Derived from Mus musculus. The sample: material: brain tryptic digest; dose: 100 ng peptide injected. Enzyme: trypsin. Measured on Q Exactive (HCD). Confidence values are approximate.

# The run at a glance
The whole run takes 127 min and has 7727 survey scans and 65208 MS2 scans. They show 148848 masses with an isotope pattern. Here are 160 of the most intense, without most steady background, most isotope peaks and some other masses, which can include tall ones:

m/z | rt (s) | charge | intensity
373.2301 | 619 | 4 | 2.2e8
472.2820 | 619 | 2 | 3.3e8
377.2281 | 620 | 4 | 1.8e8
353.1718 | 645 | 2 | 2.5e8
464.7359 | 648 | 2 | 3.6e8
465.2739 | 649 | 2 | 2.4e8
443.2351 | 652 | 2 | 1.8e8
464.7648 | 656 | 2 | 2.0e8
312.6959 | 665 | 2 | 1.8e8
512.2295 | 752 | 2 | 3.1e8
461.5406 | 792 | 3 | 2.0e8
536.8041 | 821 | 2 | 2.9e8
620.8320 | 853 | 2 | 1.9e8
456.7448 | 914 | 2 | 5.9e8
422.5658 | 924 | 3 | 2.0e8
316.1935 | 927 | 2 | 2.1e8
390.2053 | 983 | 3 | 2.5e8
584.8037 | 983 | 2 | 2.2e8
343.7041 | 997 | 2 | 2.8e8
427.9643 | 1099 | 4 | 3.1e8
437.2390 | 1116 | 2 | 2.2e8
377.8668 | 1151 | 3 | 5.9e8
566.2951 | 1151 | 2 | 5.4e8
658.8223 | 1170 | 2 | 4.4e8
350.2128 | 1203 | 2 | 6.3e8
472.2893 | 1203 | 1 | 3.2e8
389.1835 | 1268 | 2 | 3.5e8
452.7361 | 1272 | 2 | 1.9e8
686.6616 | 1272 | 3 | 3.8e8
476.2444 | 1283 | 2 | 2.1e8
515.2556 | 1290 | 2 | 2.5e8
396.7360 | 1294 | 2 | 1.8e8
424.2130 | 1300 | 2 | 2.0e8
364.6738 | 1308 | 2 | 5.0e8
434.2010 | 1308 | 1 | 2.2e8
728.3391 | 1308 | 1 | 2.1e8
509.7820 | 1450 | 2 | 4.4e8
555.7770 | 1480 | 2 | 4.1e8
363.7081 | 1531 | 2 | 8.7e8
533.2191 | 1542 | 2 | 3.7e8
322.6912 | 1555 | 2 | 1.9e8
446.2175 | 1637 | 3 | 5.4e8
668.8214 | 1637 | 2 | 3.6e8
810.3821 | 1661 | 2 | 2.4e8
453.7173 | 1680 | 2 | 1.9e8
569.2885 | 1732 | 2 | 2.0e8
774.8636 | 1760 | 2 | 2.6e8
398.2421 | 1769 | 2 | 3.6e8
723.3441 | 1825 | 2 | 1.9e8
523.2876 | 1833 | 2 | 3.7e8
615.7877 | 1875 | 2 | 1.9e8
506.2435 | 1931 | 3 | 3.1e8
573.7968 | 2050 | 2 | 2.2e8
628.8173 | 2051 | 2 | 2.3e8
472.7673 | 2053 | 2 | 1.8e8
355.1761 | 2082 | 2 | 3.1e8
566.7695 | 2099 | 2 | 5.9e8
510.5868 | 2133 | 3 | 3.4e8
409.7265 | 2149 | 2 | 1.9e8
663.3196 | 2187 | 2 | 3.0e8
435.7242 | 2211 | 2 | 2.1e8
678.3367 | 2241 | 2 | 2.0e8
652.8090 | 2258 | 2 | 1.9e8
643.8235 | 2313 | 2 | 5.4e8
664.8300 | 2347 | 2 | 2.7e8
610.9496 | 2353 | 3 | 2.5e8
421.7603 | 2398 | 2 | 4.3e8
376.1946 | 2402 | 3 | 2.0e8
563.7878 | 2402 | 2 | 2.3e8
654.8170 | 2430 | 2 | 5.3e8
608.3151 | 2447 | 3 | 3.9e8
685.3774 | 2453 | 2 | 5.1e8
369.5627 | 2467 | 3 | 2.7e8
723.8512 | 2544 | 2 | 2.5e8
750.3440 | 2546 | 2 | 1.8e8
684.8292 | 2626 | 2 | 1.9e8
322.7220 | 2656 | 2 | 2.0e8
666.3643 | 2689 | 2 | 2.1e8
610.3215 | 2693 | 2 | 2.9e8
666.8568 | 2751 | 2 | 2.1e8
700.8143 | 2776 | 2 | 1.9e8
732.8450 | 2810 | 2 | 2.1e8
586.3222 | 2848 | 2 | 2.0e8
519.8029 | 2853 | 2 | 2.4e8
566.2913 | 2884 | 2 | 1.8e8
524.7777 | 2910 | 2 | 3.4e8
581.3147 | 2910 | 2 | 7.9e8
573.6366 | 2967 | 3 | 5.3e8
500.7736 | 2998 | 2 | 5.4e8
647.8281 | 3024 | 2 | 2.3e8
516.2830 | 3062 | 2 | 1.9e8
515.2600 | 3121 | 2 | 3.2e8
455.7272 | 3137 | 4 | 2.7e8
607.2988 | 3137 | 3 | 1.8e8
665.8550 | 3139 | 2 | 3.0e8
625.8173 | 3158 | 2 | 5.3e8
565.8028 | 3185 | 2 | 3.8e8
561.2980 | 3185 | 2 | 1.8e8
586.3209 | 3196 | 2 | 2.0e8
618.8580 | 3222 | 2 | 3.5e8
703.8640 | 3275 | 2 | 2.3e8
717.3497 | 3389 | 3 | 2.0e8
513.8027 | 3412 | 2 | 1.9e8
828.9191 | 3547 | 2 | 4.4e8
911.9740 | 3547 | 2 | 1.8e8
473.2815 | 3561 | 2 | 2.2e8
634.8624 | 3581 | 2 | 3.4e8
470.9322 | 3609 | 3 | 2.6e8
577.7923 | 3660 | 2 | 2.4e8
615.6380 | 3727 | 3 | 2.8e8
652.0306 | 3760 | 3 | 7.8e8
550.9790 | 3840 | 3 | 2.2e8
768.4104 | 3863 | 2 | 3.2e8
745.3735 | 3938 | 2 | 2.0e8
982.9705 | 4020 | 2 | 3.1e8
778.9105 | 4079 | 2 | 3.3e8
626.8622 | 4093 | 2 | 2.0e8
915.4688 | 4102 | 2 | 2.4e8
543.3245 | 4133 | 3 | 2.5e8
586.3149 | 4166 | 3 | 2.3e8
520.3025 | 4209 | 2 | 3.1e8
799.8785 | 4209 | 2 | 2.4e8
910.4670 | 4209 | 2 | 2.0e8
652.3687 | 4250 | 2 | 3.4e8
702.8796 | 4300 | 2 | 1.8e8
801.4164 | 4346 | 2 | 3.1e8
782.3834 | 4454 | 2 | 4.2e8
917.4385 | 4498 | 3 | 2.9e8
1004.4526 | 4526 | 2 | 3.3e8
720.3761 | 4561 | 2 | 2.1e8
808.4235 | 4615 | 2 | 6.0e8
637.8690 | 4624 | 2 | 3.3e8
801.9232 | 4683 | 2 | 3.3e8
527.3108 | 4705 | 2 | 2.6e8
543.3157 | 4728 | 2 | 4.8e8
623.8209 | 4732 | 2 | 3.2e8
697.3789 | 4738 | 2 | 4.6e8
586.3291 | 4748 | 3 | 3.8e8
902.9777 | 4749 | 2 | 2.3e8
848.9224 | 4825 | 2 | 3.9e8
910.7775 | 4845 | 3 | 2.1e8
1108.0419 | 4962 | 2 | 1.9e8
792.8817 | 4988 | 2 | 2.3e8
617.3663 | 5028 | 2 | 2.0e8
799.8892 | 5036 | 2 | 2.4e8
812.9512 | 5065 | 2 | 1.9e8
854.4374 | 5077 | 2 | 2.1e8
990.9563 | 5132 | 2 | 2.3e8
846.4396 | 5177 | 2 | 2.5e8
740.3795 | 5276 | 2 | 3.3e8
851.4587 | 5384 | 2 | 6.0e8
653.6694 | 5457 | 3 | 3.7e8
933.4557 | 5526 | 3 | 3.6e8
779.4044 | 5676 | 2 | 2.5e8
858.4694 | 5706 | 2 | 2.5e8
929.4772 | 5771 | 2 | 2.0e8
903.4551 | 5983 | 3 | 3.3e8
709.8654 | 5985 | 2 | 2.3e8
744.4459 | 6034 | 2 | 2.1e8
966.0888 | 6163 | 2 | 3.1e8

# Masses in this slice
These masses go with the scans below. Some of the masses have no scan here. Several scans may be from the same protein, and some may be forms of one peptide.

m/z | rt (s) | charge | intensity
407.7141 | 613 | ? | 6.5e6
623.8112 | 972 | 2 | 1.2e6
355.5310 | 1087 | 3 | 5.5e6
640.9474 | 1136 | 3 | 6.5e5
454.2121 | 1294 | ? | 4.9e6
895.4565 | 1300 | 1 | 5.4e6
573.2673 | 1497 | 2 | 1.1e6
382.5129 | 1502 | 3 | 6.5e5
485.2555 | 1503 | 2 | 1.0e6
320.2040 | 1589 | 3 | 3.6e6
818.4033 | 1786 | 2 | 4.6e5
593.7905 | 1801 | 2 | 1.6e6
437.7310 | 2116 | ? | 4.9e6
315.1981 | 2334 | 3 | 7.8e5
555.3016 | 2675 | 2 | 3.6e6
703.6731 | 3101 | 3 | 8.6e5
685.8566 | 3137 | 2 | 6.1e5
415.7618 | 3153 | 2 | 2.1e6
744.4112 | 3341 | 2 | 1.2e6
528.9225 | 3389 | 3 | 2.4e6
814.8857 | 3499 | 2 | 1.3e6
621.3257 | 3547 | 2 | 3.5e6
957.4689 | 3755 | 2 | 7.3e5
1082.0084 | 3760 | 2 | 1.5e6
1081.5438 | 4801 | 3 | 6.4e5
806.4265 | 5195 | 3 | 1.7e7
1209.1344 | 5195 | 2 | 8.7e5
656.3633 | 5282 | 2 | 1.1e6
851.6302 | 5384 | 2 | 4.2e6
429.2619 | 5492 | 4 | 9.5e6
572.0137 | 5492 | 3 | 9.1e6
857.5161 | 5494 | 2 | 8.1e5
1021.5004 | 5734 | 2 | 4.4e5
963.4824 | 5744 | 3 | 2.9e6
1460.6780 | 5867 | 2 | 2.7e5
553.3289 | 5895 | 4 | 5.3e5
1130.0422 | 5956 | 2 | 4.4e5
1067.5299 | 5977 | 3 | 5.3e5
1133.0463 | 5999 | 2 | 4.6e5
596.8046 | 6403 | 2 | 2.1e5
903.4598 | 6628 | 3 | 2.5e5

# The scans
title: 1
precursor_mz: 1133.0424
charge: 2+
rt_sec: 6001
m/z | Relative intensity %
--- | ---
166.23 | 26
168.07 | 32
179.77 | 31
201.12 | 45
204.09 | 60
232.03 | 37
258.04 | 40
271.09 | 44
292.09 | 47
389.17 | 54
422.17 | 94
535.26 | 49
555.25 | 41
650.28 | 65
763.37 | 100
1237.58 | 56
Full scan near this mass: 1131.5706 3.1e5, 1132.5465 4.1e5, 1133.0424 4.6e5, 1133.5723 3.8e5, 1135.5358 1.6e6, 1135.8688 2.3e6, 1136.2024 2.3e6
Peptide call: ATSELNTAEDWGLILDIC[+57.0215]DK with an M+1 precursor, 0.55 or ATSELN[+0.9840]TAEDWGLILDIC[+57.0215]DK, 0.35
The extra dalton could be deamidation or an isotope peak.
From: Signal transducing adapter molecule 1 (Stam, P70297)
Fragment ions for the first candidate: b4 at 389.17, y3 at 422.17, y4 at 535.26, y5 at 650.28, y6 at 763.37

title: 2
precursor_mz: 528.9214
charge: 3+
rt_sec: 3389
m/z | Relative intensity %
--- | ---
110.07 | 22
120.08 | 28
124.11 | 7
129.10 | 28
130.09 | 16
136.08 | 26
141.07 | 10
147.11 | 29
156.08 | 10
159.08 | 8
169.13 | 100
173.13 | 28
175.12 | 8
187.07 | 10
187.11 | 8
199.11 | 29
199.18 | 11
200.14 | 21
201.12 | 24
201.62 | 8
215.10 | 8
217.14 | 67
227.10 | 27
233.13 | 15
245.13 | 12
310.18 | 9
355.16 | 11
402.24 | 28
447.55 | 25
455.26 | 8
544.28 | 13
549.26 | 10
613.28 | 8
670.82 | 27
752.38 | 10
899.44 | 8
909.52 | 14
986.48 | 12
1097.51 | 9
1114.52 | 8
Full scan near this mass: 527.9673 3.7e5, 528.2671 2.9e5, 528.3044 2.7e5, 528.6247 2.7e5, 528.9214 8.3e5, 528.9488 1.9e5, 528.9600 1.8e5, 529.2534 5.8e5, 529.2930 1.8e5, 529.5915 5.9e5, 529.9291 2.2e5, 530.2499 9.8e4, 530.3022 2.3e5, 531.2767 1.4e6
Peptide call: LMPEQSFAHSFYK, 0.99
From: Neurobeachin (Nbea, Q9EPN1)
Fragment ions: immonium H at 110.07, immonium F at 120.08, y1-H2O at 129.10, y1-NH3 at 130.09, immonium Y at 136.08, y1 at 147.11, int(PE-CO) at 199.11, a2 at 217.14, int(PE) at 227.10, b2 at 245.13, y2 at 310.18, int(PEQ) at 355.16, y11³⁺ at 447.55, y4 at 544.28, y9-NH3²⁺ at 549.26, y10-H2O²⁺ at 613.28, y11²⁺ at 670.82, y6 at 752.38, y7 at 899.44, y8 at 986.48, y9-NH3 at 1097.51

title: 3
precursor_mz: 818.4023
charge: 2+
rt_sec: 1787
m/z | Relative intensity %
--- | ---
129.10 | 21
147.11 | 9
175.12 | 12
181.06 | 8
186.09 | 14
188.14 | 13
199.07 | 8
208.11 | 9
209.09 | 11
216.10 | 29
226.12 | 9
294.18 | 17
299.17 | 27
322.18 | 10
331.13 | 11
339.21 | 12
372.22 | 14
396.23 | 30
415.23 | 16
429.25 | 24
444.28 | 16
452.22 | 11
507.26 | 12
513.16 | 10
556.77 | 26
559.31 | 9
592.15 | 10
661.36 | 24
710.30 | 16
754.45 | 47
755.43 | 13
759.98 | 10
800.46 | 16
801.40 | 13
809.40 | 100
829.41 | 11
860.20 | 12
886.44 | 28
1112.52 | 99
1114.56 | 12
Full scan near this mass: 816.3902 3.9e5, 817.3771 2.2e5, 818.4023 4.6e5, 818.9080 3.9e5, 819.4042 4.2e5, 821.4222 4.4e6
Peptide call: QPIGQPEGPSSEGPGAK, 0.99
From: RalBP1-associated Eps domain-containing protein 2 (Reps2, Q80XA6)
Fragment ions: y1-H2O at 129.10, y1 at 147.11, int(GQ) at 186.09, b2-H2O at 208.11, b2-NH3 at 209.09, b2 at 226.12, int(IGQ) at 299.17, b3-NH3 at 322.18, b3 at 339.21, y4 at 372.22, b4 at 396.23, y5 at 429.25, b5-NH3 at 507.26, y12²⁺ at 556.77, p-H2O²⁺ at 809.40, y9 at 829.41, y10 at 886.44, y12 at 1112.52

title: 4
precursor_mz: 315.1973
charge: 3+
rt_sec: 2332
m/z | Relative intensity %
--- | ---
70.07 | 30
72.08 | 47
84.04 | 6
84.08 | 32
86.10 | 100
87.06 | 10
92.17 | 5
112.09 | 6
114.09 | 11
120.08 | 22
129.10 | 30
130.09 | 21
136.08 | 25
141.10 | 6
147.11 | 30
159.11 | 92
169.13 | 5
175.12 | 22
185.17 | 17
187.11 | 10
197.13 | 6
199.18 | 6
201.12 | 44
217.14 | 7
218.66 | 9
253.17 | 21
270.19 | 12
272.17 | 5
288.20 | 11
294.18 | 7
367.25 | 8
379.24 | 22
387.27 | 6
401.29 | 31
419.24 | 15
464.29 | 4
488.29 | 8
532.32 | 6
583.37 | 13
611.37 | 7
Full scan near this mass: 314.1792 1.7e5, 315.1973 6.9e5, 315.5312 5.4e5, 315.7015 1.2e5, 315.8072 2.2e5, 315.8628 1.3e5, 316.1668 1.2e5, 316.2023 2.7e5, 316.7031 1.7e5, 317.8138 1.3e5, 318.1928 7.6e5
Peptide call: SVIRPPFK, 0.99
From: Dynactin subunit 5 (Dctn5, Q9QZB9)
Fragment ions: immonium P at 70.07, immonium V at 72.08, immonium K-NH3 at 84.08, immonium L/I at 86.10, immonium R-NH3 at 112.09, immonium F at 120.08, y1-H2O at 129.10, y1-NH3 at 130.09, y1 at 147.11, a2 at 159.11, b2 at 187.11, int(IR) at 270.19, y2 at 294.18, int(IRP) at 367.25, y6²⁺ at 379.24, y4 at 488.29

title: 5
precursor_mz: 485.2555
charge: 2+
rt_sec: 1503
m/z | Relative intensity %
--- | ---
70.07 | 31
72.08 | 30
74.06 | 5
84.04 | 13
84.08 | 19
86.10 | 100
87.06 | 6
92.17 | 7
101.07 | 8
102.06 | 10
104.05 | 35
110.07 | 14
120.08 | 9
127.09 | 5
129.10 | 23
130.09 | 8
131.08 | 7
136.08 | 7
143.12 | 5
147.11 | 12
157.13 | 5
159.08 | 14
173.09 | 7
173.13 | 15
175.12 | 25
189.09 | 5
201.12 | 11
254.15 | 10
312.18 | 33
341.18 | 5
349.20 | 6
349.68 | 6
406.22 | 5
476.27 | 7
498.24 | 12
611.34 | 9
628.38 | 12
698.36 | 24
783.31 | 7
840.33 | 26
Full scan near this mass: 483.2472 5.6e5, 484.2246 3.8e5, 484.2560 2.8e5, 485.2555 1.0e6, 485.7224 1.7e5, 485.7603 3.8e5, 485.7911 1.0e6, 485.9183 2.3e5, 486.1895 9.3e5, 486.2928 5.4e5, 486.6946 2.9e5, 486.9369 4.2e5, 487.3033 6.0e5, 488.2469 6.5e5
Peptide call: ASLSLADHR, 0.90
From: Nck-associated protein 1 (Nckap1, P28660)
Fragment ions: immonium L/I at 86.10, immonium H at 110.07, a2 at 131.08, b2 at 159.08, int(SL-CO) at 173.13, y1 at 175.12, int(SL) at 201.12, b3-H2O at 254.15, y2 at 312.18, b4-H2O at 341.18, y6²⁺ at 349.68, y7²⁺ at 406.22, y4 at 498.24, y6 at 698.36

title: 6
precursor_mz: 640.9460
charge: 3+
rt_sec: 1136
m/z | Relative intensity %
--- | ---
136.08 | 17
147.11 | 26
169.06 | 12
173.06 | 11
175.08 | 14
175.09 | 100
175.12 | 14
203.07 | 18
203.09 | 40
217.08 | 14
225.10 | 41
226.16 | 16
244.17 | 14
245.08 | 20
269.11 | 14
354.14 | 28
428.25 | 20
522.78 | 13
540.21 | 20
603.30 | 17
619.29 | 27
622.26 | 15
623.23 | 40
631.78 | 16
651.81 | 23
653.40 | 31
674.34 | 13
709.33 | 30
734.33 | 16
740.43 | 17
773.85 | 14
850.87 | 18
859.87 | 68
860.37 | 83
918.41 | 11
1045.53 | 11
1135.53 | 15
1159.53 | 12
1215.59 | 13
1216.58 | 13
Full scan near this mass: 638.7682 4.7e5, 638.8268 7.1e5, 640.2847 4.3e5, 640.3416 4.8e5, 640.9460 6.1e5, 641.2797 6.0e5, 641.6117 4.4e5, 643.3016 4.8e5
Peptide call: AMGDEDSGDSDTSPKPSPK, 0.99
From: Disks large-associated protein 1 (Dlgap1, Q9D415)
Fragment ions: y1 at 147.11, int(GD) at 173.06, a2 at 175.09, int(DS) at 203.07, b2 at 203.09, int(DT) at 217.08, y2-H2O at 226.16, y2 at 244.17, int(DE) at 245.08, y4 at 428.25, y13²⁺ at 651.81, y6 at 653.40, y14²⁺ at 709.33, y7 at 740.43, y15²⁺ at 773.85, y17-H2O²⁺ at 850.87, y17²⁺ at 859.87, y17²⁺ 13C at 860.37, y12 at 1215.59

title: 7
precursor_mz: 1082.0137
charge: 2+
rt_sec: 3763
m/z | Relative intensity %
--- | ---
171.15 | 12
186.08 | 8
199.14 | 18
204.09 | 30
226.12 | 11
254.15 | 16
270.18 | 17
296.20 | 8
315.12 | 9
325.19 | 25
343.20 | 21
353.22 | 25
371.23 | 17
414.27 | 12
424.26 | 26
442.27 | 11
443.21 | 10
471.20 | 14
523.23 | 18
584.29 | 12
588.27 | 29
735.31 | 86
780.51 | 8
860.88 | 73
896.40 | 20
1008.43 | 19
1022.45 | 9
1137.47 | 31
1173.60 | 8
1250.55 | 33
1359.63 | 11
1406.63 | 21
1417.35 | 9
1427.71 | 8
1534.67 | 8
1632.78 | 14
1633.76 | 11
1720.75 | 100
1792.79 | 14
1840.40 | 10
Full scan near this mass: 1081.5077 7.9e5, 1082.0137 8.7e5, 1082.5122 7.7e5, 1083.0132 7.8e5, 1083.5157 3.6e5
Peptide call: VVATAPGC[+57.0215]GVIEC[+57.0215]IPDC[+57.0215]TSR with an M+1 precursor, 0.90
From: Phosphatidylinositol 4-kinase alpha (Pi4ka, E9Q3L2)
Fragment ions: a2 at 171.15, b2 at 199.14, int(APG) at 226.12, b3 at 270.18, int(PGC[+57.0215]) at 315.12, int(VATA) at 343.20, b4-H2O at 353.22, b4 at 371.23, a5 at 414.27, b5-H2O at 424.26, b5 at 442.27, int(PGC[+57.0215]GV) at 471.20, y4 at 523.23, int(PGC[+57.0215]GVI) at 584.29, y6 at 735.31, y15²⁺ at 860.88, y16²⁺ at 896.40, y8 at 1008.43, y9 at 1137.47, y10 at 1250.55, y12 at 1406.63, b14 at 1427.71, y15 at 1720.75

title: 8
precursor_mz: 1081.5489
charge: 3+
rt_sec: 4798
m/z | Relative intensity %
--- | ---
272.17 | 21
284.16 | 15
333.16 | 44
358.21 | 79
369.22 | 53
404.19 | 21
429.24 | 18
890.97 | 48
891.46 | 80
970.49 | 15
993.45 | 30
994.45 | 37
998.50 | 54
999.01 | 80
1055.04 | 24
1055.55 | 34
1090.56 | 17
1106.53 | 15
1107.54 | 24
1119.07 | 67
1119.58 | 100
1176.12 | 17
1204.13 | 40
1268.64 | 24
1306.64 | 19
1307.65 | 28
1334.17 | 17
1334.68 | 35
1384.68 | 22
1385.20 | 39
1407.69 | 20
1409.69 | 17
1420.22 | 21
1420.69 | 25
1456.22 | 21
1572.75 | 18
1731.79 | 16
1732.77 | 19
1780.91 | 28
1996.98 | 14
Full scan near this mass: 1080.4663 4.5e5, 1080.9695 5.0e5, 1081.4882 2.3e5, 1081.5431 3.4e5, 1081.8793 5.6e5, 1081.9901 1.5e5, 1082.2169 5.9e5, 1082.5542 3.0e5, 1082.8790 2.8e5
Peptide call: FGQAATMEGIGAIGGTPPAFNRPAPGAEFAPNK, 0.90
From: Non-POU domain-containing octamer-binding protein (Nono, Q99K48)
Fragment ions: b3 at 333.16, y3 at 358.21, b4 at 404.19, y4 at 429.24, y17²⁺ at 890.97, y20²⁺ at 998.50, y20²⁺ 13C at 999.01, y21²⁺ at 1055.04, y22²⁺ at 1090.56, y23²⁺ at 1119.07, y23²⁺ 13C at 1119.58, y25²⁺ at 1204.13, y26²⁺ at 1268.64, b28²⁺ at 1334.17, b28²⁺ 13C at 1334.68, y28²⁺ at 1384.68, b29²⁺ at 1407.69, y29²⁺ at 1420.22, y17 at 1780.91
Further peaks fit a co-eluting peptide: DGEGAC[+57.0215]YTSLISDVC[+57.0215]YPPR, 2+, precursor 1080.47. Ions: y2 at 272.17, y3 at 369.22, y8 at 993.45, y9 at 1106.53, y11 at 1306.64

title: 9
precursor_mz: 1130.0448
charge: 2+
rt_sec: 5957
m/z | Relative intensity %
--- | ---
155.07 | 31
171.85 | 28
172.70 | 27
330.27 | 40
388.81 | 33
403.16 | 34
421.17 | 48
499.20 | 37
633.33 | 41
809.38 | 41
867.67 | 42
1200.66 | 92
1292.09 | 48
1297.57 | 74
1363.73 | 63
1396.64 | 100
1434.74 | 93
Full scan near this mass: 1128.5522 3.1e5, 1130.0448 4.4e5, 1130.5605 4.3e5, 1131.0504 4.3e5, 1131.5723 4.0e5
Peptide call: no reliable match

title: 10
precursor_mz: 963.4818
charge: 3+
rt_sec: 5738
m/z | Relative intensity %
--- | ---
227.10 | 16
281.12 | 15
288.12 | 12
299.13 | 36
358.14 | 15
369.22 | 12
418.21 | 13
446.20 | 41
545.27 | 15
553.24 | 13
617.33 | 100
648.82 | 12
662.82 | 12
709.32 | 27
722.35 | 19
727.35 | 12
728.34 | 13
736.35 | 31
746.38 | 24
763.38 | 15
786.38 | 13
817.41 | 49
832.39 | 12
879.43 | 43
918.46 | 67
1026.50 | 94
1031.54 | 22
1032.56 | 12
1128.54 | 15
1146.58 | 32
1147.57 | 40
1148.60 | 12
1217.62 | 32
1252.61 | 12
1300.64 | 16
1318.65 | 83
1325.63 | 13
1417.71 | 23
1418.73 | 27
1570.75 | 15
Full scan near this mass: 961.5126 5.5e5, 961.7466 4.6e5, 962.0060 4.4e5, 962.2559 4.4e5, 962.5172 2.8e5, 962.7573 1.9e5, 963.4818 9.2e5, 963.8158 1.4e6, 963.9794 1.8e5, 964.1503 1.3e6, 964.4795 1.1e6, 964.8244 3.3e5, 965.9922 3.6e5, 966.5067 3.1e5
Peptide call: GETHQGVGLFPSNFVTADLTAEPEMIK, 0.99
From: Signal transducing adapter molecule 1 (Stam, P70297)
Fragment ions: int(EP) at 227.10, int(PSN-H2O) at 281.12, b3 at 288.12, int(PSN) at 299.13, int(PEM) at 358.14, int(FPSN) at 446.20, int(PSNFV) at 545.27, b5 at 553.24, y5 at 617.33, b13²⁺ at 662.82, b7 at 709.32, b14-H2O²⁺ at 727.35, b14²⁺ at 736.35, y6 at 746.38, y7 at 817.41, b9 at 879.43, y8 at 918.46, b10 at 1026.50, y9 at 1031.54, y10-H2O at 1128.54, y10 at 1146.58, y11 at 1217.62, y12-H2O at 1300.64, y12 at 1318.65, y13 at 1417.71, b15 at 1570.75

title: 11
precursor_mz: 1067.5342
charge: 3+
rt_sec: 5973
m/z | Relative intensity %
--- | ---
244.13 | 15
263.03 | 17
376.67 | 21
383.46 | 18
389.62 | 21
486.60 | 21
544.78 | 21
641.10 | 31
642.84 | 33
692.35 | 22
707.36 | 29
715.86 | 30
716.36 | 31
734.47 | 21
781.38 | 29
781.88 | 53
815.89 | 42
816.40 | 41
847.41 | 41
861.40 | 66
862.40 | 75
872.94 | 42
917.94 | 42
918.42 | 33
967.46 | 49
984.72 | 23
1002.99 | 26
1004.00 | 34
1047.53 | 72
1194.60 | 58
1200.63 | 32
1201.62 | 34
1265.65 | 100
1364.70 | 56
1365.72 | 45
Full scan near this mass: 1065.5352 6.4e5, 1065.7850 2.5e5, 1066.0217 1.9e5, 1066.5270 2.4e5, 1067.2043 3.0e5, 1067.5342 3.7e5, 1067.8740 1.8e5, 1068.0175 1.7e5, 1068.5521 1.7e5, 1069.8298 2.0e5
Peptide call: LLGIHC[+57.0215]HNAALTEMC[+57.0215]LVAFGNLAELESSK with an M+2 precursor, 0.90
From: Rap1 GTPase-GDP dissociation stimulator 1 (Rap1gds1, E9Q912)
Fragment ions: y6 at 692.35, b13-NH3²⁺ at 707.36, b13²⁺ at 715.86, b14²⁺ at 781.38, b14²⁺ 13C at 781.88, b15²⁺ at 861.40, b16²⁺ at 917.94, b17²⁺ at 967.46, b18²⁺ at 1002.99, y10 at 1047.53, y11 at 1194.60, b11 at 1200.63, b11 13C at 1201.62, y12 at 1265.65, y13 at 1364.70

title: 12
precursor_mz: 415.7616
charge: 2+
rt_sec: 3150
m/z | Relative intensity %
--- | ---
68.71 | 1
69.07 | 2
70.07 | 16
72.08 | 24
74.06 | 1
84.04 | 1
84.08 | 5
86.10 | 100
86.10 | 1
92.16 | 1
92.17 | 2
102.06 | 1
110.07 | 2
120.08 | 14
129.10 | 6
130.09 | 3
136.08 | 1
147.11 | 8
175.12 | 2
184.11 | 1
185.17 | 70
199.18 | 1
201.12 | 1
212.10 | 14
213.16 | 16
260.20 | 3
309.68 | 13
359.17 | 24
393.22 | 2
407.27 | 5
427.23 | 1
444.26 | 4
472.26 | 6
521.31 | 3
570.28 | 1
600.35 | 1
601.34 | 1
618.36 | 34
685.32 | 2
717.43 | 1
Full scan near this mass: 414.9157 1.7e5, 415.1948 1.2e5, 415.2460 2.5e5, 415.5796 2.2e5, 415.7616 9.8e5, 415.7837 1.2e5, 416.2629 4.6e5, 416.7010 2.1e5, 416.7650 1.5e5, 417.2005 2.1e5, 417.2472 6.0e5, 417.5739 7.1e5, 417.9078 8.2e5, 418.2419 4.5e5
Peptide call: IVPNFIK, 0.99
From: LanC-like protein 2 (Lancl2, Q9JJK2)
Fragment ions: immonium P at 70.07, immonium V at 72.08, immonium K-NH3 at 84.08, immonium L/I at 86.10, immonium F at 120.08, y1-H2O at 129.10, y1-NH3 at 130.09, y1 at 147.11, int(PN-CO) at 184.11, a2 at 185.17, int(PN) at 212.10, b2 at 213.16, y2 at 260.20, y5²⁺ at 309.68, int(PNF) at 359.17, y3 at 407.27, int(PNFI) at 472.26, y4 at 521.31, y5-NH3 at 601.34, y5 at 618.36, y6 at 717.43

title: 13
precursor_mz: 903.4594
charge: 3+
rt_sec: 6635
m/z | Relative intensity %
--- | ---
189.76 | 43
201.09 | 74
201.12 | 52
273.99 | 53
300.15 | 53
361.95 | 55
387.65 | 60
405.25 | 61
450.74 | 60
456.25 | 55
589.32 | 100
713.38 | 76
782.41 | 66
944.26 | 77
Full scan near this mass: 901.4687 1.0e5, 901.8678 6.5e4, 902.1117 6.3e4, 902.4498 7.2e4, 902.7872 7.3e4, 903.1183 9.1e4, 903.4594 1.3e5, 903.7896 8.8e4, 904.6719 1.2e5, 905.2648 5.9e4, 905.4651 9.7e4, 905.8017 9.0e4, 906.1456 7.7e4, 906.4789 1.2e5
Peptide call: AEVEEFSFITQLSGLTDHLPVAM[+15.9949]R with an M+2 precursor, 0.55
From: Sphingomyelin phosphodiesterase 3 (Smpd3, Q9JJY3), if the peptide is right
Fragment ions: b2 at 201.09, b3 at 300.15, y5 at 589.32, y13²⁺ at 713.38

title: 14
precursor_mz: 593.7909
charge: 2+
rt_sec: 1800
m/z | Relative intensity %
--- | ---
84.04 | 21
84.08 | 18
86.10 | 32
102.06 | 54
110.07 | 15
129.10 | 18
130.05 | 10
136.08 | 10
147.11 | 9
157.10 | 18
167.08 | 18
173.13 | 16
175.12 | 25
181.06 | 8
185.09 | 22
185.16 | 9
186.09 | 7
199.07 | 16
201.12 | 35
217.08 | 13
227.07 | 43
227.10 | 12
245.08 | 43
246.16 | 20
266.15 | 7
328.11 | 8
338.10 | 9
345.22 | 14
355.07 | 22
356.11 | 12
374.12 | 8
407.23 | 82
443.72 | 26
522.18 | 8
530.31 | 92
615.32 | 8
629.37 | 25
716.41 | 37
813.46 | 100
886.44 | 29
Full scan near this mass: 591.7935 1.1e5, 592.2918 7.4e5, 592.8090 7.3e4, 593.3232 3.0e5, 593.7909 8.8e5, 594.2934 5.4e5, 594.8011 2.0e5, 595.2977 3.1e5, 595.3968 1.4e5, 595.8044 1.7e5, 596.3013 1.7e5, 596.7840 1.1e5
Peptide call: EDEPSVGQVAR, 0.99
From: (E3-independent) E2 ubiquitin-conjugating enzyme UBE2O (Ube2o, Q6ZPJ3)
Fragment ions: immonium E-H2O at 84.04, a1 at 102.06, int(VG-CO) at 129.10, int(VG) at 157.10, int(PS-H2O) at 167.08, y1 at 175.12, int(PS) at 185.09, int(GQ) at 186.09, a2 at 217.08, b2-H2O at 227.07, int(EP) at 227.10, b2 at 245.08, y2 at 246.16, y3 at 345.22, b3-H2O at 356.11, b3 at 374.12, y8²⁺ at 407.23, y5 at 530.31, y6 at 629.37, y7 at 716.41, y8 at 813.46

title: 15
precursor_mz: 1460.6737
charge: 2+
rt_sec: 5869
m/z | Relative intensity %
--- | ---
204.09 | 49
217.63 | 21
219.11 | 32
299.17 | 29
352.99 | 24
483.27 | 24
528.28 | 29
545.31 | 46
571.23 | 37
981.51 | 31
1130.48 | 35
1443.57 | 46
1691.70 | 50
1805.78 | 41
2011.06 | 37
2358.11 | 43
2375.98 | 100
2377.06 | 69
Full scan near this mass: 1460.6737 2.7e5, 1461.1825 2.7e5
Peptide call: AFVNLPTEN[+0.9840]ELTFNAEEYSDISEMR, 0.25 or AFVNLPTENELTFN[+0.9840]AEEYSDISEMR, 0.10
These differ only in where the modification sits.
From: Nck-associated protein 1 (Nckap1, P28660), if the peptide is right
Fragment ions for the first candidate: b2 at 219.11, b5-NH3 at 528.28, b5 at 545.31, y14 at 1691.70, y20 at 2375.98

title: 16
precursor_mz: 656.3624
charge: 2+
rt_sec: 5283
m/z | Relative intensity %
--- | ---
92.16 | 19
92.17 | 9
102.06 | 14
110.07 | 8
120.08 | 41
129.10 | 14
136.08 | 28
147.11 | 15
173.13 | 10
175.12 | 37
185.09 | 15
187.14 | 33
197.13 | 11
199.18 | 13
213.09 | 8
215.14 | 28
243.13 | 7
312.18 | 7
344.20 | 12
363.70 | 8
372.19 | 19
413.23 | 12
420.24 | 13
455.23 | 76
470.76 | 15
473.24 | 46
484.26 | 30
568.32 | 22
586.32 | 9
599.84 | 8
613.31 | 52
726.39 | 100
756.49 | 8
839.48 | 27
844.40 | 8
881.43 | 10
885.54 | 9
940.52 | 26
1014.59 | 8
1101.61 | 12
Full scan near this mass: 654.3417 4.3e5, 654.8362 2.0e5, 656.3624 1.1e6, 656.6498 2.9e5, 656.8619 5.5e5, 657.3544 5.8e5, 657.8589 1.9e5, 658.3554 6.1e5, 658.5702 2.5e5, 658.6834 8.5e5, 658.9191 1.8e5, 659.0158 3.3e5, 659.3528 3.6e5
Peptide call: [-17.0265]-QFITILEATHR, 0.99
From: Phosphatidylserine lipase ABHD16A (Abhd16a, Q9Z1Q2)
Fragment ions: immonium E at 102.06, immonium H at 110.07, immonium F at 120.08, y1 at 175.12, int(IT-CO) at 187.14, int(IT-H2O) at 197.13, int(IT) at 215.14, int(LE) at 243.13, y2 at 312.18, a3 at 344.20, y6²⁺ at 363.70, b3 at 372.19, y3 at 413.23, y7²⁺ at 420.24, b4-H2O at 455.23, y8²⁺ at 470.76, b4 at 473.24, y4 at 484.26, b5-H2O at 568.32, b5 at 586.32, y5 at 613.31, y6 at 726.39, y7 at 839.48, y8 at 940.52

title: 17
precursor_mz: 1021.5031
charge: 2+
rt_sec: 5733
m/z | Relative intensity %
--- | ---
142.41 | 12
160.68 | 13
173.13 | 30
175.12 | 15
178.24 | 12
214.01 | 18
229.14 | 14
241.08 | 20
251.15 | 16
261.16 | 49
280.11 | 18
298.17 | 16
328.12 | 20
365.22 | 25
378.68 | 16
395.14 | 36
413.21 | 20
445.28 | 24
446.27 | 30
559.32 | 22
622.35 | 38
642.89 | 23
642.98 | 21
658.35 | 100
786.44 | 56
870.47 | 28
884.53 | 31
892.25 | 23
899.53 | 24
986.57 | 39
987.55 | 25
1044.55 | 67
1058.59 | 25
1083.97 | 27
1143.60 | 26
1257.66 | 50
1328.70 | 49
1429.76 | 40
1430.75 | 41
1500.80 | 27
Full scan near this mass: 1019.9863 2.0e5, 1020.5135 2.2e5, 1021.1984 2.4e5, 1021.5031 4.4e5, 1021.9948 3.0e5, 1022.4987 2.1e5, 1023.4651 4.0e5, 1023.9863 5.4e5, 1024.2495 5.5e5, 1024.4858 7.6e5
Peptide call: SFC[+57.0215]FATANVC[+57.0215]LLPDSLAR, 0.99
From: Sphingomyelin phosphodiesterase 3 (Smpd3, Q9JJY3)
Fragment ions: y1 at 175.12, b3 at 395.14, y4 at 446.27, y6 at 658.35, y8 at 884.53, y9 at 1044.55, y10 at 1143.60, y11 at 1257.66, y12 at 1328.70, y13 at 1429.76, y14 at 1500.80

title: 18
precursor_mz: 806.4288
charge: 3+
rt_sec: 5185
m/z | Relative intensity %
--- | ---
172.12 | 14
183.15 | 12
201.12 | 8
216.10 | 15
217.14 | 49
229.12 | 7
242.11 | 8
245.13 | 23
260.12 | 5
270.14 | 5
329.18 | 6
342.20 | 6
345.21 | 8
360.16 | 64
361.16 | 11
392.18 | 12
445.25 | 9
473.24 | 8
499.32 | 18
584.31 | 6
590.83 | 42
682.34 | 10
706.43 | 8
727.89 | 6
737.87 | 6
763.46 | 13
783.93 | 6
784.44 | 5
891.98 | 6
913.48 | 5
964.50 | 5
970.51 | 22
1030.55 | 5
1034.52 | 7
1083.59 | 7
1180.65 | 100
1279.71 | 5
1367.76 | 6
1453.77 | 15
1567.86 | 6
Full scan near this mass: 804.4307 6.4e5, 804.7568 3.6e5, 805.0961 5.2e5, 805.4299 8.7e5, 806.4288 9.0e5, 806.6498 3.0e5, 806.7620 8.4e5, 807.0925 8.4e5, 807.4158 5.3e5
Peptide call: MLDLYSQISSVPIGYNHPALAK, 0.99
From: 4-aminobutyrate aminotransferase, mitochondrial (Abat, P61922)
Fragment ions: y2-NH3 at 201.12, int(SQ) at 216.10, a2 at 217.14, int(LD) at 229.12, b2 at 245.13, int(SQI) at 329.18, int(LDL) at 342.20, b3 at 360.16, int(DLY) at 392.18, a4 at 445.25, b4 at 473.24, y5 at 499.32, y11²⁺ at 590.83, y15²⁺ at 783.93, y8 at 913.48, y18-NH3²⁺ at 964.50, y9 at 970.51, y10 at 1083.59, y11 at 1180.65, y12 at 1279.71, y14 at 1453.77

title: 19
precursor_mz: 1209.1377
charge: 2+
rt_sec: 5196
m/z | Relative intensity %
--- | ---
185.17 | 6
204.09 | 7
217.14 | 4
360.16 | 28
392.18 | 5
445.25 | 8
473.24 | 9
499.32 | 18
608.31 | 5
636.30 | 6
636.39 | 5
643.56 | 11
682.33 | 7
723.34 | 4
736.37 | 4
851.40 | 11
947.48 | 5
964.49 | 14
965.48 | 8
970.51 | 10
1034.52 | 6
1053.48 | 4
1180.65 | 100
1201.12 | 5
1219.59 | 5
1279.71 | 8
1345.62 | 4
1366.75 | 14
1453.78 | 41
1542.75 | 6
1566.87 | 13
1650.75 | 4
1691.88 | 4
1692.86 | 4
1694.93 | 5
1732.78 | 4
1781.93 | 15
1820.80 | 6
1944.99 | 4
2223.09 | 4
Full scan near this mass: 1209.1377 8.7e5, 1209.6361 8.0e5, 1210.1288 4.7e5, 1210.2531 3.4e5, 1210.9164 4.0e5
The same neutral mass as scan 18, in a different charge state and at about the same time. The peaks in common include scan 18's b3, b4, y5, y9, y11, y12 and y14.
Peptide call: MLDLYSQISSVPIGYNHPALAK, 0.99
From: 4-aminobutyrate aminotransferase, mitochondrial (Abat, P61922)
Fragment ions: a2 at 217.14, b3 at 360.16, a4 at 445.25, b4 at 473.24, y5 at 499.32, a5 at 608.31, b5 at 636.30, int(PIGYNH) at 682.33, b6 at 723.34, b7 at 851.40, b8 at 964.49, y9 at 970.51, y11 at 1180.65, b11-H2O at 1219.59, y12 at 1279.71, y13 at 1366.75, y14 at 1453.78, y15 at 1566.87, y16 at 1694.93

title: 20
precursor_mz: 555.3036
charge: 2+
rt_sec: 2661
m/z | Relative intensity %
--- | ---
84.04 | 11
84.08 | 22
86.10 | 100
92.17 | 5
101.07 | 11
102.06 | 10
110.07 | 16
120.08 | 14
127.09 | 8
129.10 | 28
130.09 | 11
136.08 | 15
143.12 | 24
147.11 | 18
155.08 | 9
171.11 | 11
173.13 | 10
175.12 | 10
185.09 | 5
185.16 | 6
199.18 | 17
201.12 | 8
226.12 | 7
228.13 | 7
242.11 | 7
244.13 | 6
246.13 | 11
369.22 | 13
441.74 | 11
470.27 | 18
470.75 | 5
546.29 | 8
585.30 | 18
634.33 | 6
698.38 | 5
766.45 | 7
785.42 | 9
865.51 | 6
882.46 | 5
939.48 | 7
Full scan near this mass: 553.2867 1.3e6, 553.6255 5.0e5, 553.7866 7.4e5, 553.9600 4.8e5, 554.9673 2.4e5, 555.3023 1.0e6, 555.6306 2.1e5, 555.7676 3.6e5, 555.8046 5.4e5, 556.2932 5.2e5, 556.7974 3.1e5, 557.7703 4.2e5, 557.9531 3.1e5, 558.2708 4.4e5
Peptide call: GLGPSIDTPPR, 0.99
From: SLIT-ROBO Rho GTPase-activating protein 3 (Srgap3, Q812A2)
Fragment ions: immonium L/I at 86.10, int(GP-CO) at 127.09, a2 at 143.12, int(GP) at 155.08, b2 at 171.11, int(SI-CO) at 173.13, y1 at 175.12, int(PS) at 185.09, int(SI) at 201.12, b3 at 228.13, int(GPS) at 242.11, y3 at 369.22, y8²⁺ at 441.74, y4 at 470.27, p-H2O²⁺ at 546.29, y5 at 585.30, y6 at 698.38, y7 at 785.42, y8 at 882.46, y9 at 939.48

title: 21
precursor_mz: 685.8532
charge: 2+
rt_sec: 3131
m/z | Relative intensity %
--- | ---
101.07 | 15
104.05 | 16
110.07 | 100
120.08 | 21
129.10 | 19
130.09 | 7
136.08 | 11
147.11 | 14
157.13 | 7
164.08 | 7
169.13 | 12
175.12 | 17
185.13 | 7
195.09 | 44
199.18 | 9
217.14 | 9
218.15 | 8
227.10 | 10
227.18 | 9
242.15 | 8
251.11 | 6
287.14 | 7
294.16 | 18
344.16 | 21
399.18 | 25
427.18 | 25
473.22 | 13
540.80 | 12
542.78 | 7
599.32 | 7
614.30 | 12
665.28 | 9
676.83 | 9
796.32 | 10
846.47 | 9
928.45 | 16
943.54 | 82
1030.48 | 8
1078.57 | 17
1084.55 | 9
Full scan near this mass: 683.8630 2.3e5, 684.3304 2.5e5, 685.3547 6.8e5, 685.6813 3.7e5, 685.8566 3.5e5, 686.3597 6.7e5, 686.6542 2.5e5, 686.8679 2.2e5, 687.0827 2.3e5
Peptide call: [+42.0106]-MIGVNSIHSSAGR, 0.99
From: Isoform 2 of PH and SEC7 domain-containing protein 1 (Psd, Q5DTT2-2)
Fragment ions: immonium M at 104.05, immonium H at 110.07, y1 at 175.12, b2 at 287.14, b3 at 344.16, y11²⁺ at 542.78, y12²⁺ at 599.32, y6 at 614.30, p-H2O²⁺ at 676.83, y9 at 928.45, y11 at 1084.55

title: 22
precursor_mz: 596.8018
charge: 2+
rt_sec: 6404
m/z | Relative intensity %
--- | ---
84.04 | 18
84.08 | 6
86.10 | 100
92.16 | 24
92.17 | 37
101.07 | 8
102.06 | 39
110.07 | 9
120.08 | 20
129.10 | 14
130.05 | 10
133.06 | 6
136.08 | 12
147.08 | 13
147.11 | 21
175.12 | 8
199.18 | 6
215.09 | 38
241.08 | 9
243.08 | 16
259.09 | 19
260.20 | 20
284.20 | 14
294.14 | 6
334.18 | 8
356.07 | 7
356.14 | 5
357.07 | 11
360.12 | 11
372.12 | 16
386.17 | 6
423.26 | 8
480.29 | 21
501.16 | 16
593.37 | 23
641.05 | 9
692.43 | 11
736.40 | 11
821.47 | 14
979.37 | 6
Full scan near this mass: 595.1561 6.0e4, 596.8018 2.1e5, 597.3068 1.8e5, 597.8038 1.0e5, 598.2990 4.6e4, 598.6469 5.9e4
Peptide call: C[+39.9949]VEEVLGYLK, 0.75
From: Huntingtin (Htt, P42859), if the peptide is right
Fragment ions: immonium E-H2O at 84.04, immonium K-NH3 at 84.08, immonium L/I at 86.10, immonium E at 102.06, y1-H2O at 129.10, immonium Y at 136.08, y1 at 147.11, a2 at 215.09, int(EE-H2O) at 241.08, b2 at 243.08, int(EE) at 259.09, y2 at 260.20, int(LGY) at 334.18, b3 at 372.12, y3 at 423.26, y4 at 480.29, b4 at 501.16, y5 at 593.37, y6 at 692.43, y7 at 821.47

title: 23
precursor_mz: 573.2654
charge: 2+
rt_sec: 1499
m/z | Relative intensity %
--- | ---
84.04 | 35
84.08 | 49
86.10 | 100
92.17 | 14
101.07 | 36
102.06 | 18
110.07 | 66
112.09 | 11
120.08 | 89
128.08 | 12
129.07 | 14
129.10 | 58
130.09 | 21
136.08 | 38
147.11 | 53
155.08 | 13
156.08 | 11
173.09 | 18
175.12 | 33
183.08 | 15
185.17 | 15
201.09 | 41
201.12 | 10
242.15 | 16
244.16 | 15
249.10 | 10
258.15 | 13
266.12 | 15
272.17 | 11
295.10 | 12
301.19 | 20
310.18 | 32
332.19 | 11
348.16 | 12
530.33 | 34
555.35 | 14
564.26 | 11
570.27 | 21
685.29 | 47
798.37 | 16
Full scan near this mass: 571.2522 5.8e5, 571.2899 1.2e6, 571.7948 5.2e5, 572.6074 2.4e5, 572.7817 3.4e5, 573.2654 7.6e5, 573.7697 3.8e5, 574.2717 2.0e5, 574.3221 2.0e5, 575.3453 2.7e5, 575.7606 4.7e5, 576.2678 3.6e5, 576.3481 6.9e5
Peptide call: EAFLN[+0.9840]GGDGHK, 0.99
From: Cell adhesion molecule 4 (Cadm4, Q8R464)
Fragment ions: immonium E-H2O at 84.04, immonium K-NH3 at 84.08, immonium L/I at 86.10, a1 at 102.06, immonium H at 110.07, immonium F at 120.08, y1-H2O at 129.10, y1-NH3 at 130.09, y1 at 147.11, a2 at 173.09, b2-H2O at 183.08, b2 at 201.09, b3 at 348.16, p-H2O²⁺ at 564.26, y6 at 570.27, y7 at 685.29, y8 at 798.37

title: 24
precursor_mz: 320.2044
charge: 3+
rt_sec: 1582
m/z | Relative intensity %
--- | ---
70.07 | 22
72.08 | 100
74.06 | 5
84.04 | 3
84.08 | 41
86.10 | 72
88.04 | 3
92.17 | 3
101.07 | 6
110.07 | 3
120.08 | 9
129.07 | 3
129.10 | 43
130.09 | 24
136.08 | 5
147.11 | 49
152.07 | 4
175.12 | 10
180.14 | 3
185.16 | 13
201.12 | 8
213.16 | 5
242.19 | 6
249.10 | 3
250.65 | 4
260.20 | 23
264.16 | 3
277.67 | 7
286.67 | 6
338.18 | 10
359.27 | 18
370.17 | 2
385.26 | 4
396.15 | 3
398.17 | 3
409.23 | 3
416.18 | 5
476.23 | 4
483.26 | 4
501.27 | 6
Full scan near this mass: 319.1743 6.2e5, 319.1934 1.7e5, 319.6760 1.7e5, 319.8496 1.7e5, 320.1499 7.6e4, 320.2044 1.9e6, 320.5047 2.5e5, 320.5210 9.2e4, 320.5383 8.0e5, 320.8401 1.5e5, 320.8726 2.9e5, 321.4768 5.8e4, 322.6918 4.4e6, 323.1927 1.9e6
Peptide call: LKGDSVVLK, 0.90 or LGSKDVVIK, 0.05
The evidence is split between these peptides.
From: Immunoglobulin superfamily member 8 (Igsf8, Q8R366)
Fragment ions for the first candidate: immonium V at 72.08, y1²⁺ at 74.06, immonium K-NH3 at 84.08, immonium L/I at 86.10, immonium D at 88.04, y1-H2O at 129.10, y1-NH3 at 130.09, y1 at 147.11, y3²⁺ at 180.14, int(VL-CO) at 185.16, int(VL) at 213.16, b2 at 242.19, y2 at 260.20, y3 at 359.27, b5-H2O at 483.26, b5 at 501.27

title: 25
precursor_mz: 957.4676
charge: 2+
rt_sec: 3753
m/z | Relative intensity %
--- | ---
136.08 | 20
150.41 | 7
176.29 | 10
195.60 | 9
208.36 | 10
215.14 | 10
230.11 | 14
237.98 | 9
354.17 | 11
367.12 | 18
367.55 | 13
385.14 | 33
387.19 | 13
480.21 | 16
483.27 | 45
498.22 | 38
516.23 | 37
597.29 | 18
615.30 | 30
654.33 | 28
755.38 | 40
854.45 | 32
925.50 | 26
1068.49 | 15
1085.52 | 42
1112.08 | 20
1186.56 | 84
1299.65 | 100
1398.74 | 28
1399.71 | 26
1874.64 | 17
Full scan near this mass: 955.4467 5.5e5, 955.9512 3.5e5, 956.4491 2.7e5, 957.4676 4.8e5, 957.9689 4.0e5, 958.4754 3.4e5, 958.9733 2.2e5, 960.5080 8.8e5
Peptide call: EGDTLVLTC[+57.0215]AVTGNPRPN, 0.99
From: Cell adhesion molecule 4 (Cadm4, Q8R464)
Fragment ions: int(TL) at 215.14, y2 at 230.11, b4-H2O at 385.14, int(GDTL) at 387.19, y4 at 483.27, b5-H2O at 498.22, b5 at 516.23, b6-H2O at 597.29, b6 at 615.30, y6 at 654.33, y7 at 755.38, y8 at 854.45, y9 at 925.50, y10-NH3 at 1068.49, y10 at 1085.52, y11 at 1186.56, y12 at 1299.65, y13 at 1398.74

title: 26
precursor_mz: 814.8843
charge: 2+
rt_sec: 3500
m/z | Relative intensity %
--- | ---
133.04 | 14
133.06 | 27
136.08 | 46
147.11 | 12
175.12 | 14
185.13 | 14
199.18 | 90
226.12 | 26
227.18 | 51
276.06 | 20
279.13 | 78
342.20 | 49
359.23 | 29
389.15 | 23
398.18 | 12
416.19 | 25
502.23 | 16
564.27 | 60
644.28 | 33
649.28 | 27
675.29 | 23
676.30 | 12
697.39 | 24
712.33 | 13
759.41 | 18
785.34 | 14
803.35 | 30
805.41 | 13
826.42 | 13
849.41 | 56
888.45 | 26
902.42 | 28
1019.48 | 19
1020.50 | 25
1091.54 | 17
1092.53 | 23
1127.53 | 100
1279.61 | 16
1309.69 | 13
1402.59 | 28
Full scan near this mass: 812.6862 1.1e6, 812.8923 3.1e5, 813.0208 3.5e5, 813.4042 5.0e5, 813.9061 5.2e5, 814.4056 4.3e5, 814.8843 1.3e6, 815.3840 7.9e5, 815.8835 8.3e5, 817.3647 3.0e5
Peptide call: LLDC[+57.0215]PQVQC[+57.0215]VHPY, 0.99
From: Ephexin-1 (Ngef, Q8CHT1)
Fragment ions: immonium C(cam) at 133.04, immonium Y at 136.08, a2 at 199.18, int(PQ) at 226.12, b2 at 227.18, int(DC[+57.0215]) at 276.06, y2 at 279.13, b3 at 342.20, int(LDC[+57.0215]) at 389.15, y3-H2O at 398.18, y3 at 416.19, b4 at 502.23, y9²⁺ at 564.27, y10²⁺ at 644.28, y5 at 675.29, y6 at 803.35, b7 at 826.42, y7 at 902.42, y9 at 1127.53, y11 at 1402.59

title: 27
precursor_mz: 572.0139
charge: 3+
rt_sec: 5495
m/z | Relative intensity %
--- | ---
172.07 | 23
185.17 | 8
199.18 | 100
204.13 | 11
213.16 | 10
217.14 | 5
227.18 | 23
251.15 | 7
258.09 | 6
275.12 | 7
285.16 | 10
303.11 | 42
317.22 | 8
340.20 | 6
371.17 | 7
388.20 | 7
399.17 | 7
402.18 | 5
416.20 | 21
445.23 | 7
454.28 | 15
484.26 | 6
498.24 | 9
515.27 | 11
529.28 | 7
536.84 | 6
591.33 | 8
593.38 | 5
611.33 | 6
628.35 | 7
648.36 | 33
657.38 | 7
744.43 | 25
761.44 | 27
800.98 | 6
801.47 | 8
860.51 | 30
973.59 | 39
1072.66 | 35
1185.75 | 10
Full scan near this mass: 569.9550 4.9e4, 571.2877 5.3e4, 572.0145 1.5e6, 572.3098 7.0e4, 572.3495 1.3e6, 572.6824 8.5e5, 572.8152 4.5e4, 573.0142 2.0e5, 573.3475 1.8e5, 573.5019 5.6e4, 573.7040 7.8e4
Peptide call: LLGNMIVIVLGHHLGK, 0.99
From: Hemoglobin subunit beta-1 (Hbb-b1, P02088) (or a close relative)
Fragment ions: int(GN) at 172.07, int(IV-CO) at 185.17, a2 at 199.18, y2 at 204.13, int(IV) at 213.16, b2 at 227.18, int(HL) at 251.15, int(LGN) at 285.16, int(GNM) at 303.11, y3 at 317.22, int(LGNM) at 416.20, int(LGHH) at 445.23, y4 at 454.28, b5 at 529.28, y10²⁺ at 536.84, y5 at 591.33, y11²⁺ at 593.38, y6 at 648.36, y14²⁺ at 744.43, y7 at 761.44, y15²⁺ at 800.98, y8 at 860.51, y9 at 973.59, y10 at 1072.66, y11 at 1185.75

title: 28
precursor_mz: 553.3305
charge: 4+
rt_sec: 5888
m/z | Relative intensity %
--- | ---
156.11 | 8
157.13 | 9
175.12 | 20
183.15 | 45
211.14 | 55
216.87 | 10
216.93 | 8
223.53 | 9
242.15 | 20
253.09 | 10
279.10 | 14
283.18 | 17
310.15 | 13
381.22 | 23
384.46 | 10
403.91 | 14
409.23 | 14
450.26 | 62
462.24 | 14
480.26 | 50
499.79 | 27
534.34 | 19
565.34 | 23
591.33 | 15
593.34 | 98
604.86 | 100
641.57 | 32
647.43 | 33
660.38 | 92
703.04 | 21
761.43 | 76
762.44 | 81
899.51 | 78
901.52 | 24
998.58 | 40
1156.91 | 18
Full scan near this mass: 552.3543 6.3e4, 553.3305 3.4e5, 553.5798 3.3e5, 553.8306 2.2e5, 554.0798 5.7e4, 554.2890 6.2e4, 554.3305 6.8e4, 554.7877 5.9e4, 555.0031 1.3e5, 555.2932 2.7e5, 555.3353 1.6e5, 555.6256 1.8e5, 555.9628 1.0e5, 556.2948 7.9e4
Peptide call: AVTHAIPALQPIVHDLFVLR, 0.99
From: Huntingtin (Htt, P42859)
Fragment ions: y1 at 175.12, int(IP-CO) at 183.15, int(IP) at 211.14, int(LQ) at 242.15, int(HD) at 253.09, int(THA) at 310.15, b8²⁺ at 381.22, y7²⁺ at 450.26, b5-H2O at 462.24, b5 at 480.26, y8²⁺ at 499.79, y4 at 534.34, b6 at 593.34, y10²⁺ at 604.86, y5 at 647.43, y11-NH3²⁺ at 660.38, b8 at 761.43, y6 at 762.44, y7 at 899.51, y16²⁺ at 901.52, y8 at 998.58

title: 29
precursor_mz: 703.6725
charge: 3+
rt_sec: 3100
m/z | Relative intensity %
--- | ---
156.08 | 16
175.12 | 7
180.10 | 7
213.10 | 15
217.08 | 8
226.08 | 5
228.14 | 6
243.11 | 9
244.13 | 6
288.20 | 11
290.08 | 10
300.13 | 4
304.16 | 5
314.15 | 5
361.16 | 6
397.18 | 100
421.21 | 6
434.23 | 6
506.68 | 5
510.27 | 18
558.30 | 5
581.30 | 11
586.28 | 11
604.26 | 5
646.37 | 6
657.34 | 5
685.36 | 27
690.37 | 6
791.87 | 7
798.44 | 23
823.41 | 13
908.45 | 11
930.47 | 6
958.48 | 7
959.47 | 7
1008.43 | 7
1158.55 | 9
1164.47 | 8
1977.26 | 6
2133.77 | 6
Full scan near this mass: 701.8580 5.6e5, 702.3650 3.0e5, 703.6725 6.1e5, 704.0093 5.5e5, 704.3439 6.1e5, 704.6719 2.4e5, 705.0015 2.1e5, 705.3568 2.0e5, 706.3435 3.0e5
Peptide call: KDDGGIVIC[+57.0215]EAQNQALPSGH, 0.99
From: Cell adhesion molecule 4 (Cadm4, Q8R464)
Fragment ions: y1 at 156.08, y2 at 213.10, int(GGI) at 228.14, int(QN) at 243.11, b2 at 244.13, int(C[+57.0215]E) at 290.08, y3 at 300.13, y4 at 397.18, y5 at 510.27, y6 at 581.30, b6 at 586.28, b7 at 685.36, b15-NH3²⁺ at 791.87, b8 at 798.44, y8 at 823.41, a9 at 930.47, b9 at 958.48, b11 at 1158.55

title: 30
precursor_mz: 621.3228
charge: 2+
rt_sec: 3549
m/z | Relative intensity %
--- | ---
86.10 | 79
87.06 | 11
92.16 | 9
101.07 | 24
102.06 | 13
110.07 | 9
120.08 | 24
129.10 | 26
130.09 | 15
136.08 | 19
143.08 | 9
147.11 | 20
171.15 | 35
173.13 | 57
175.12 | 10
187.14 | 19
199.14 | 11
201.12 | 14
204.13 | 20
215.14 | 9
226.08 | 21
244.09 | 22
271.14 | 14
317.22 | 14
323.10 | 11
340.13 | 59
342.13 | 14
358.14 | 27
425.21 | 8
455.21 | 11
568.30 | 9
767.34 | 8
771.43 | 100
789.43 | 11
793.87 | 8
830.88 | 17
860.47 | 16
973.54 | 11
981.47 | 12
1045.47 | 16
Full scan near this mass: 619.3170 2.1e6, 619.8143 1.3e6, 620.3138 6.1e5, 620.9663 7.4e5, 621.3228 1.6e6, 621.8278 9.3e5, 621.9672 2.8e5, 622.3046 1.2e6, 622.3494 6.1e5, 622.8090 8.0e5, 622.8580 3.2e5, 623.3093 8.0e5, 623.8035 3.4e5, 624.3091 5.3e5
Peptide call: ENNLPEDILGK, 0.99
From: Disks large-associated protein 1 (Dlgap1, Q9D415)
Fragment ions: immonium L/I at 86.10, immonium N at 87.06, a1 at 102.06, y1-H2O at 129.10, y1-NH3 at 130.09, y1 at 147.11, y2 at 204.13, b2-H2O at 226.08, b2 at 244.09, y3 at 317.22, b3-H2O at 340.13, int(PED) at 342.13, b3 at 358.14, int(LPED) at 455.21, int(PEDIL) at 568.30, y7 at 771.43

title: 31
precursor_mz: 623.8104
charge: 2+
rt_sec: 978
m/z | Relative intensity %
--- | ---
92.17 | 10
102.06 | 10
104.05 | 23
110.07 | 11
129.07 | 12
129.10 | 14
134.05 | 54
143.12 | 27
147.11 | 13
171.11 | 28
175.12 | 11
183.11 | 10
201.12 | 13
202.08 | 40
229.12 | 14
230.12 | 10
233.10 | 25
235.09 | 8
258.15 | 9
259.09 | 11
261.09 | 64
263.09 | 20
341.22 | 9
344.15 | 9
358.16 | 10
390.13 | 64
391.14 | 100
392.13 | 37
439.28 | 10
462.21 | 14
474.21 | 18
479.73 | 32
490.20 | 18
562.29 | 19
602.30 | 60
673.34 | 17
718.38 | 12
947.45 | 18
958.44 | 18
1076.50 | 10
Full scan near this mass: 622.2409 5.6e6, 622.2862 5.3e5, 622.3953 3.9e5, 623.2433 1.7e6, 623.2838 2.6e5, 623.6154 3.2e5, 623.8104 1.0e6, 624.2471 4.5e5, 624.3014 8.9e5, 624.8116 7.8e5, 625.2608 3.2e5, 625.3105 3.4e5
Peptide call: VASSTQAPPTC[+57.0215]K, 0.90
From: RING finger protein 214 (Rnf214, Q8BFU3)
Fragment ions: y1-H2O at 129.10, a2 at 143.12, y1 at 147.11, b2 at 171.11, b3 at 258.15, y5 at 602.30, y6 at 673.34

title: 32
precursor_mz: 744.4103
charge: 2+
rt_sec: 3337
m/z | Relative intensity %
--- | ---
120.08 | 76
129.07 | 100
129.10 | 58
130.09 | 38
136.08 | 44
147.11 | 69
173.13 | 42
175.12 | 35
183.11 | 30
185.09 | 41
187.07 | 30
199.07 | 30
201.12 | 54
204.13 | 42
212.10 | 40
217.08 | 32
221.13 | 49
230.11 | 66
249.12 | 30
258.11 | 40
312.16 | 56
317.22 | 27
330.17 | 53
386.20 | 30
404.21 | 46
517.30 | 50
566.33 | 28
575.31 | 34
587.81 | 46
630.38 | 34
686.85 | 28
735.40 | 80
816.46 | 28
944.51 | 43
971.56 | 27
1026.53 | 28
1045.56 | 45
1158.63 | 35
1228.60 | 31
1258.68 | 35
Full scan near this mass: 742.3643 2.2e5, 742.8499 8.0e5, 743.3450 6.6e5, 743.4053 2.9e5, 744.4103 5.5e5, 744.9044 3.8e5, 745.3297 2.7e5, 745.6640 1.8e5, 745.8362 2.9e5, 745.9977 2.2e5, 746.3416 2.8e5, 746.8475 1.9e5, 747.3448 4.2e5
Peptide call: QTTGEEVLLIQEK, 0.99
From: Microtubule-actin cross-linking factor 1, isoforms 1/2/3/4 (Macf1, Q9QXZ0)
Fragment ions: y1-H2O at 129.10, y1-NH3 at 130.09, y1 at 147.11, b2-H2O at 212.10, b2 at 230.11, y3-H2O at 386.20, y3 at 404.21, y4 at 517.30, y5 at 630.38, p-H2O²⁺ at 735.40, y11 at 1258.68

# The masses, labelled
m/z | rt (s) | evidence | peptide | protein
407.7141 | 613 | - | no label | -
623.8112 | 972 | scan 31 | VASSTQAPPTC[+57.0215]K | Rnf214
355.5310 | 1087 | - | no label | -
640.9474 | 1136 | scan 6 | AMGDEDSGDSDTSPKPSPK | Dlgap1
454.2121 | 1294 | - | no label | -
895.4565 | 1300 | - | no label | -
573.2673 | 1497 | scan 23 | EAFLN[+0.9840]GGDGHK | Cadm4
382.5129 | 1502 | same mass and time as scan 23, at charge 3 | EAFLN[+0.9840]GGDGHK | Cadm4
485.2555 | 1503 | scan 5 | ASLSLADHR | Nckap1
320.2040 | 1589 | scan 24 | LKGDSVVLK | Igsf8
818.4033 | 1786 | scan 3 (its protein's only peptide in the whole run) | QPIGQPEGPSSEGPGAK | Reps2 (rests on one peptide)
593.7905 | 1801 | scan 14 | EDEPSVGQVAR | Ube2o
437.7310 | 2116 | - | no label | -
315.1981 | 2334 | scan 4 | SVIRPPFK | Dctn5
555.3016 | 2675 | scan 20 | GLGPSIDTPPR | Srgap3
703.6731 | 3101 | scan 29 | KDDGGIVIC[+57.0215]EAQNQALPSGH | Cadm4
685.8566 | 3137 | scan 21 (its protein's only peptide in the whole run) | [+42.0106]-MIGVNSIHSSAGR | Psd (rests on one peptide)
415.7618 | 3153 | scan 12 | IVPNFIK | Lancl2
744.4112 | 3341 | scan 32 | QTTGEEVLLIQEK | Macf1
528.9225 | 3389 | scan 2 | LMPEQSFAHSFYK | Nbea
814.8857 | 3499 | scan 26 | LLDC[+57.0215]PQVQC[+57.0215]VHPY | Ngef
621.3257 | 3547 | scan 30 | ENNLPEDILGK | Dlgap1
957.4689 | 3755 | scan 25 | EGDTLVLTC[+57.0215]AVTGNPRPN | Cadm4
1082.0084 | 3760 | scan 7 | VVATAPGC[+57.0215]GVIEC[+57.0215]IPDC[+57.0215]TSR with an M+1 precursor | Pi4ka
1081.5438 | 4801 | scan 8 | FGQAATMEGIGAIGGTPPAFNRPAPGAEFAPNK | Nono
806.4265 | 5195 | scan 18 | MLDLYSQISSVPIGYNHPALAK | Abat
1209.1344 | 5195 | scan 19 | MLDLYSQISSVPIGYNHPALAK | Abat
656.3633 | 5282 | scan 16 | [-17.0265]-QFITILEATHR | Abhd16a
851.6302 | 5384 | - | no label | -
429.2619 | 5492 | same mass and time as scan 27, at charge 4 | LLGNMIVIVLGHHLGK | Hbb-b1 (or a close relative)
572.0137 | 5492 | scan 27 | LLGNMIVIVLGHHLGK | Hbb-b1 (or a close relative)
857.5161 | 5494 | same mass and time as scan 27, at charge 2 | LLGNMIVIVLGHHLGK | Hbb-b1 (or a close relative)
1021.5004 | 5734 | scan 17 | SFC[+57.0215]FATANVC[+57.0215]LLPDSLAR | Smpd3
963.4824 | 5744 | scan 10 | GETHQGVGLFPSNFVTADLTAEPEMIK | Stam
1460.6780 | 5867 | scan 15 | AFVNLPTEN[+0.9840]ELTFNAEEYSDISEMR (only a guess) | Nckap1, if the peptide is right
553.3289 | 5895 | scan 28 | AVTHAIPALQPIVHDLFVLR | Htt
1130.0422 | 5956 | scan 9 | no label | -
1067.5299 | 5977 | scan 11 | LLGIHC[+57.0215]HNAALTEMC[+57.0215]LVAFGNLAELESSK with an M+2 precursor | Rap1gds1
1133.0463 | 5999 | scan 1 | ATSELNTAEDWGLILDIC[+57.0215]DK with an M+1 precursor (uncertain) | Stam
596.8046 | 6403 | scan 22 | C[+39.9949]VEEVLGYLK (uncertain) | Htt, if the peptide is right
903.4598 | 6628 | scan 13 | AEVEEFSFITQLSGLTDHLPVAM[+15.9949]R with an M+2 precursor (uncertain) | Smpd3, if the peptide is right

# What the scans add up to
- Scans 1 and 10: 2 peptides of Signal transducing adapter molecule 1 (Stam, P70297). These scans cover residues 16-35 and 250-276 of its 548 residues.
- Scans 6 and 30: 2 peptides of Disks large-associated protein 1 (Dlgap1, Q9D415). These scans cover residues 356-374 and 835-845 of its 992 residues.
- Scans 23, 25 and 29: 3 peptides of Cell adhesion molecule 4 (Cadm4, Q8R464). These scans cover residues 191-210, 237-254 and 371-381 of its 388 residues.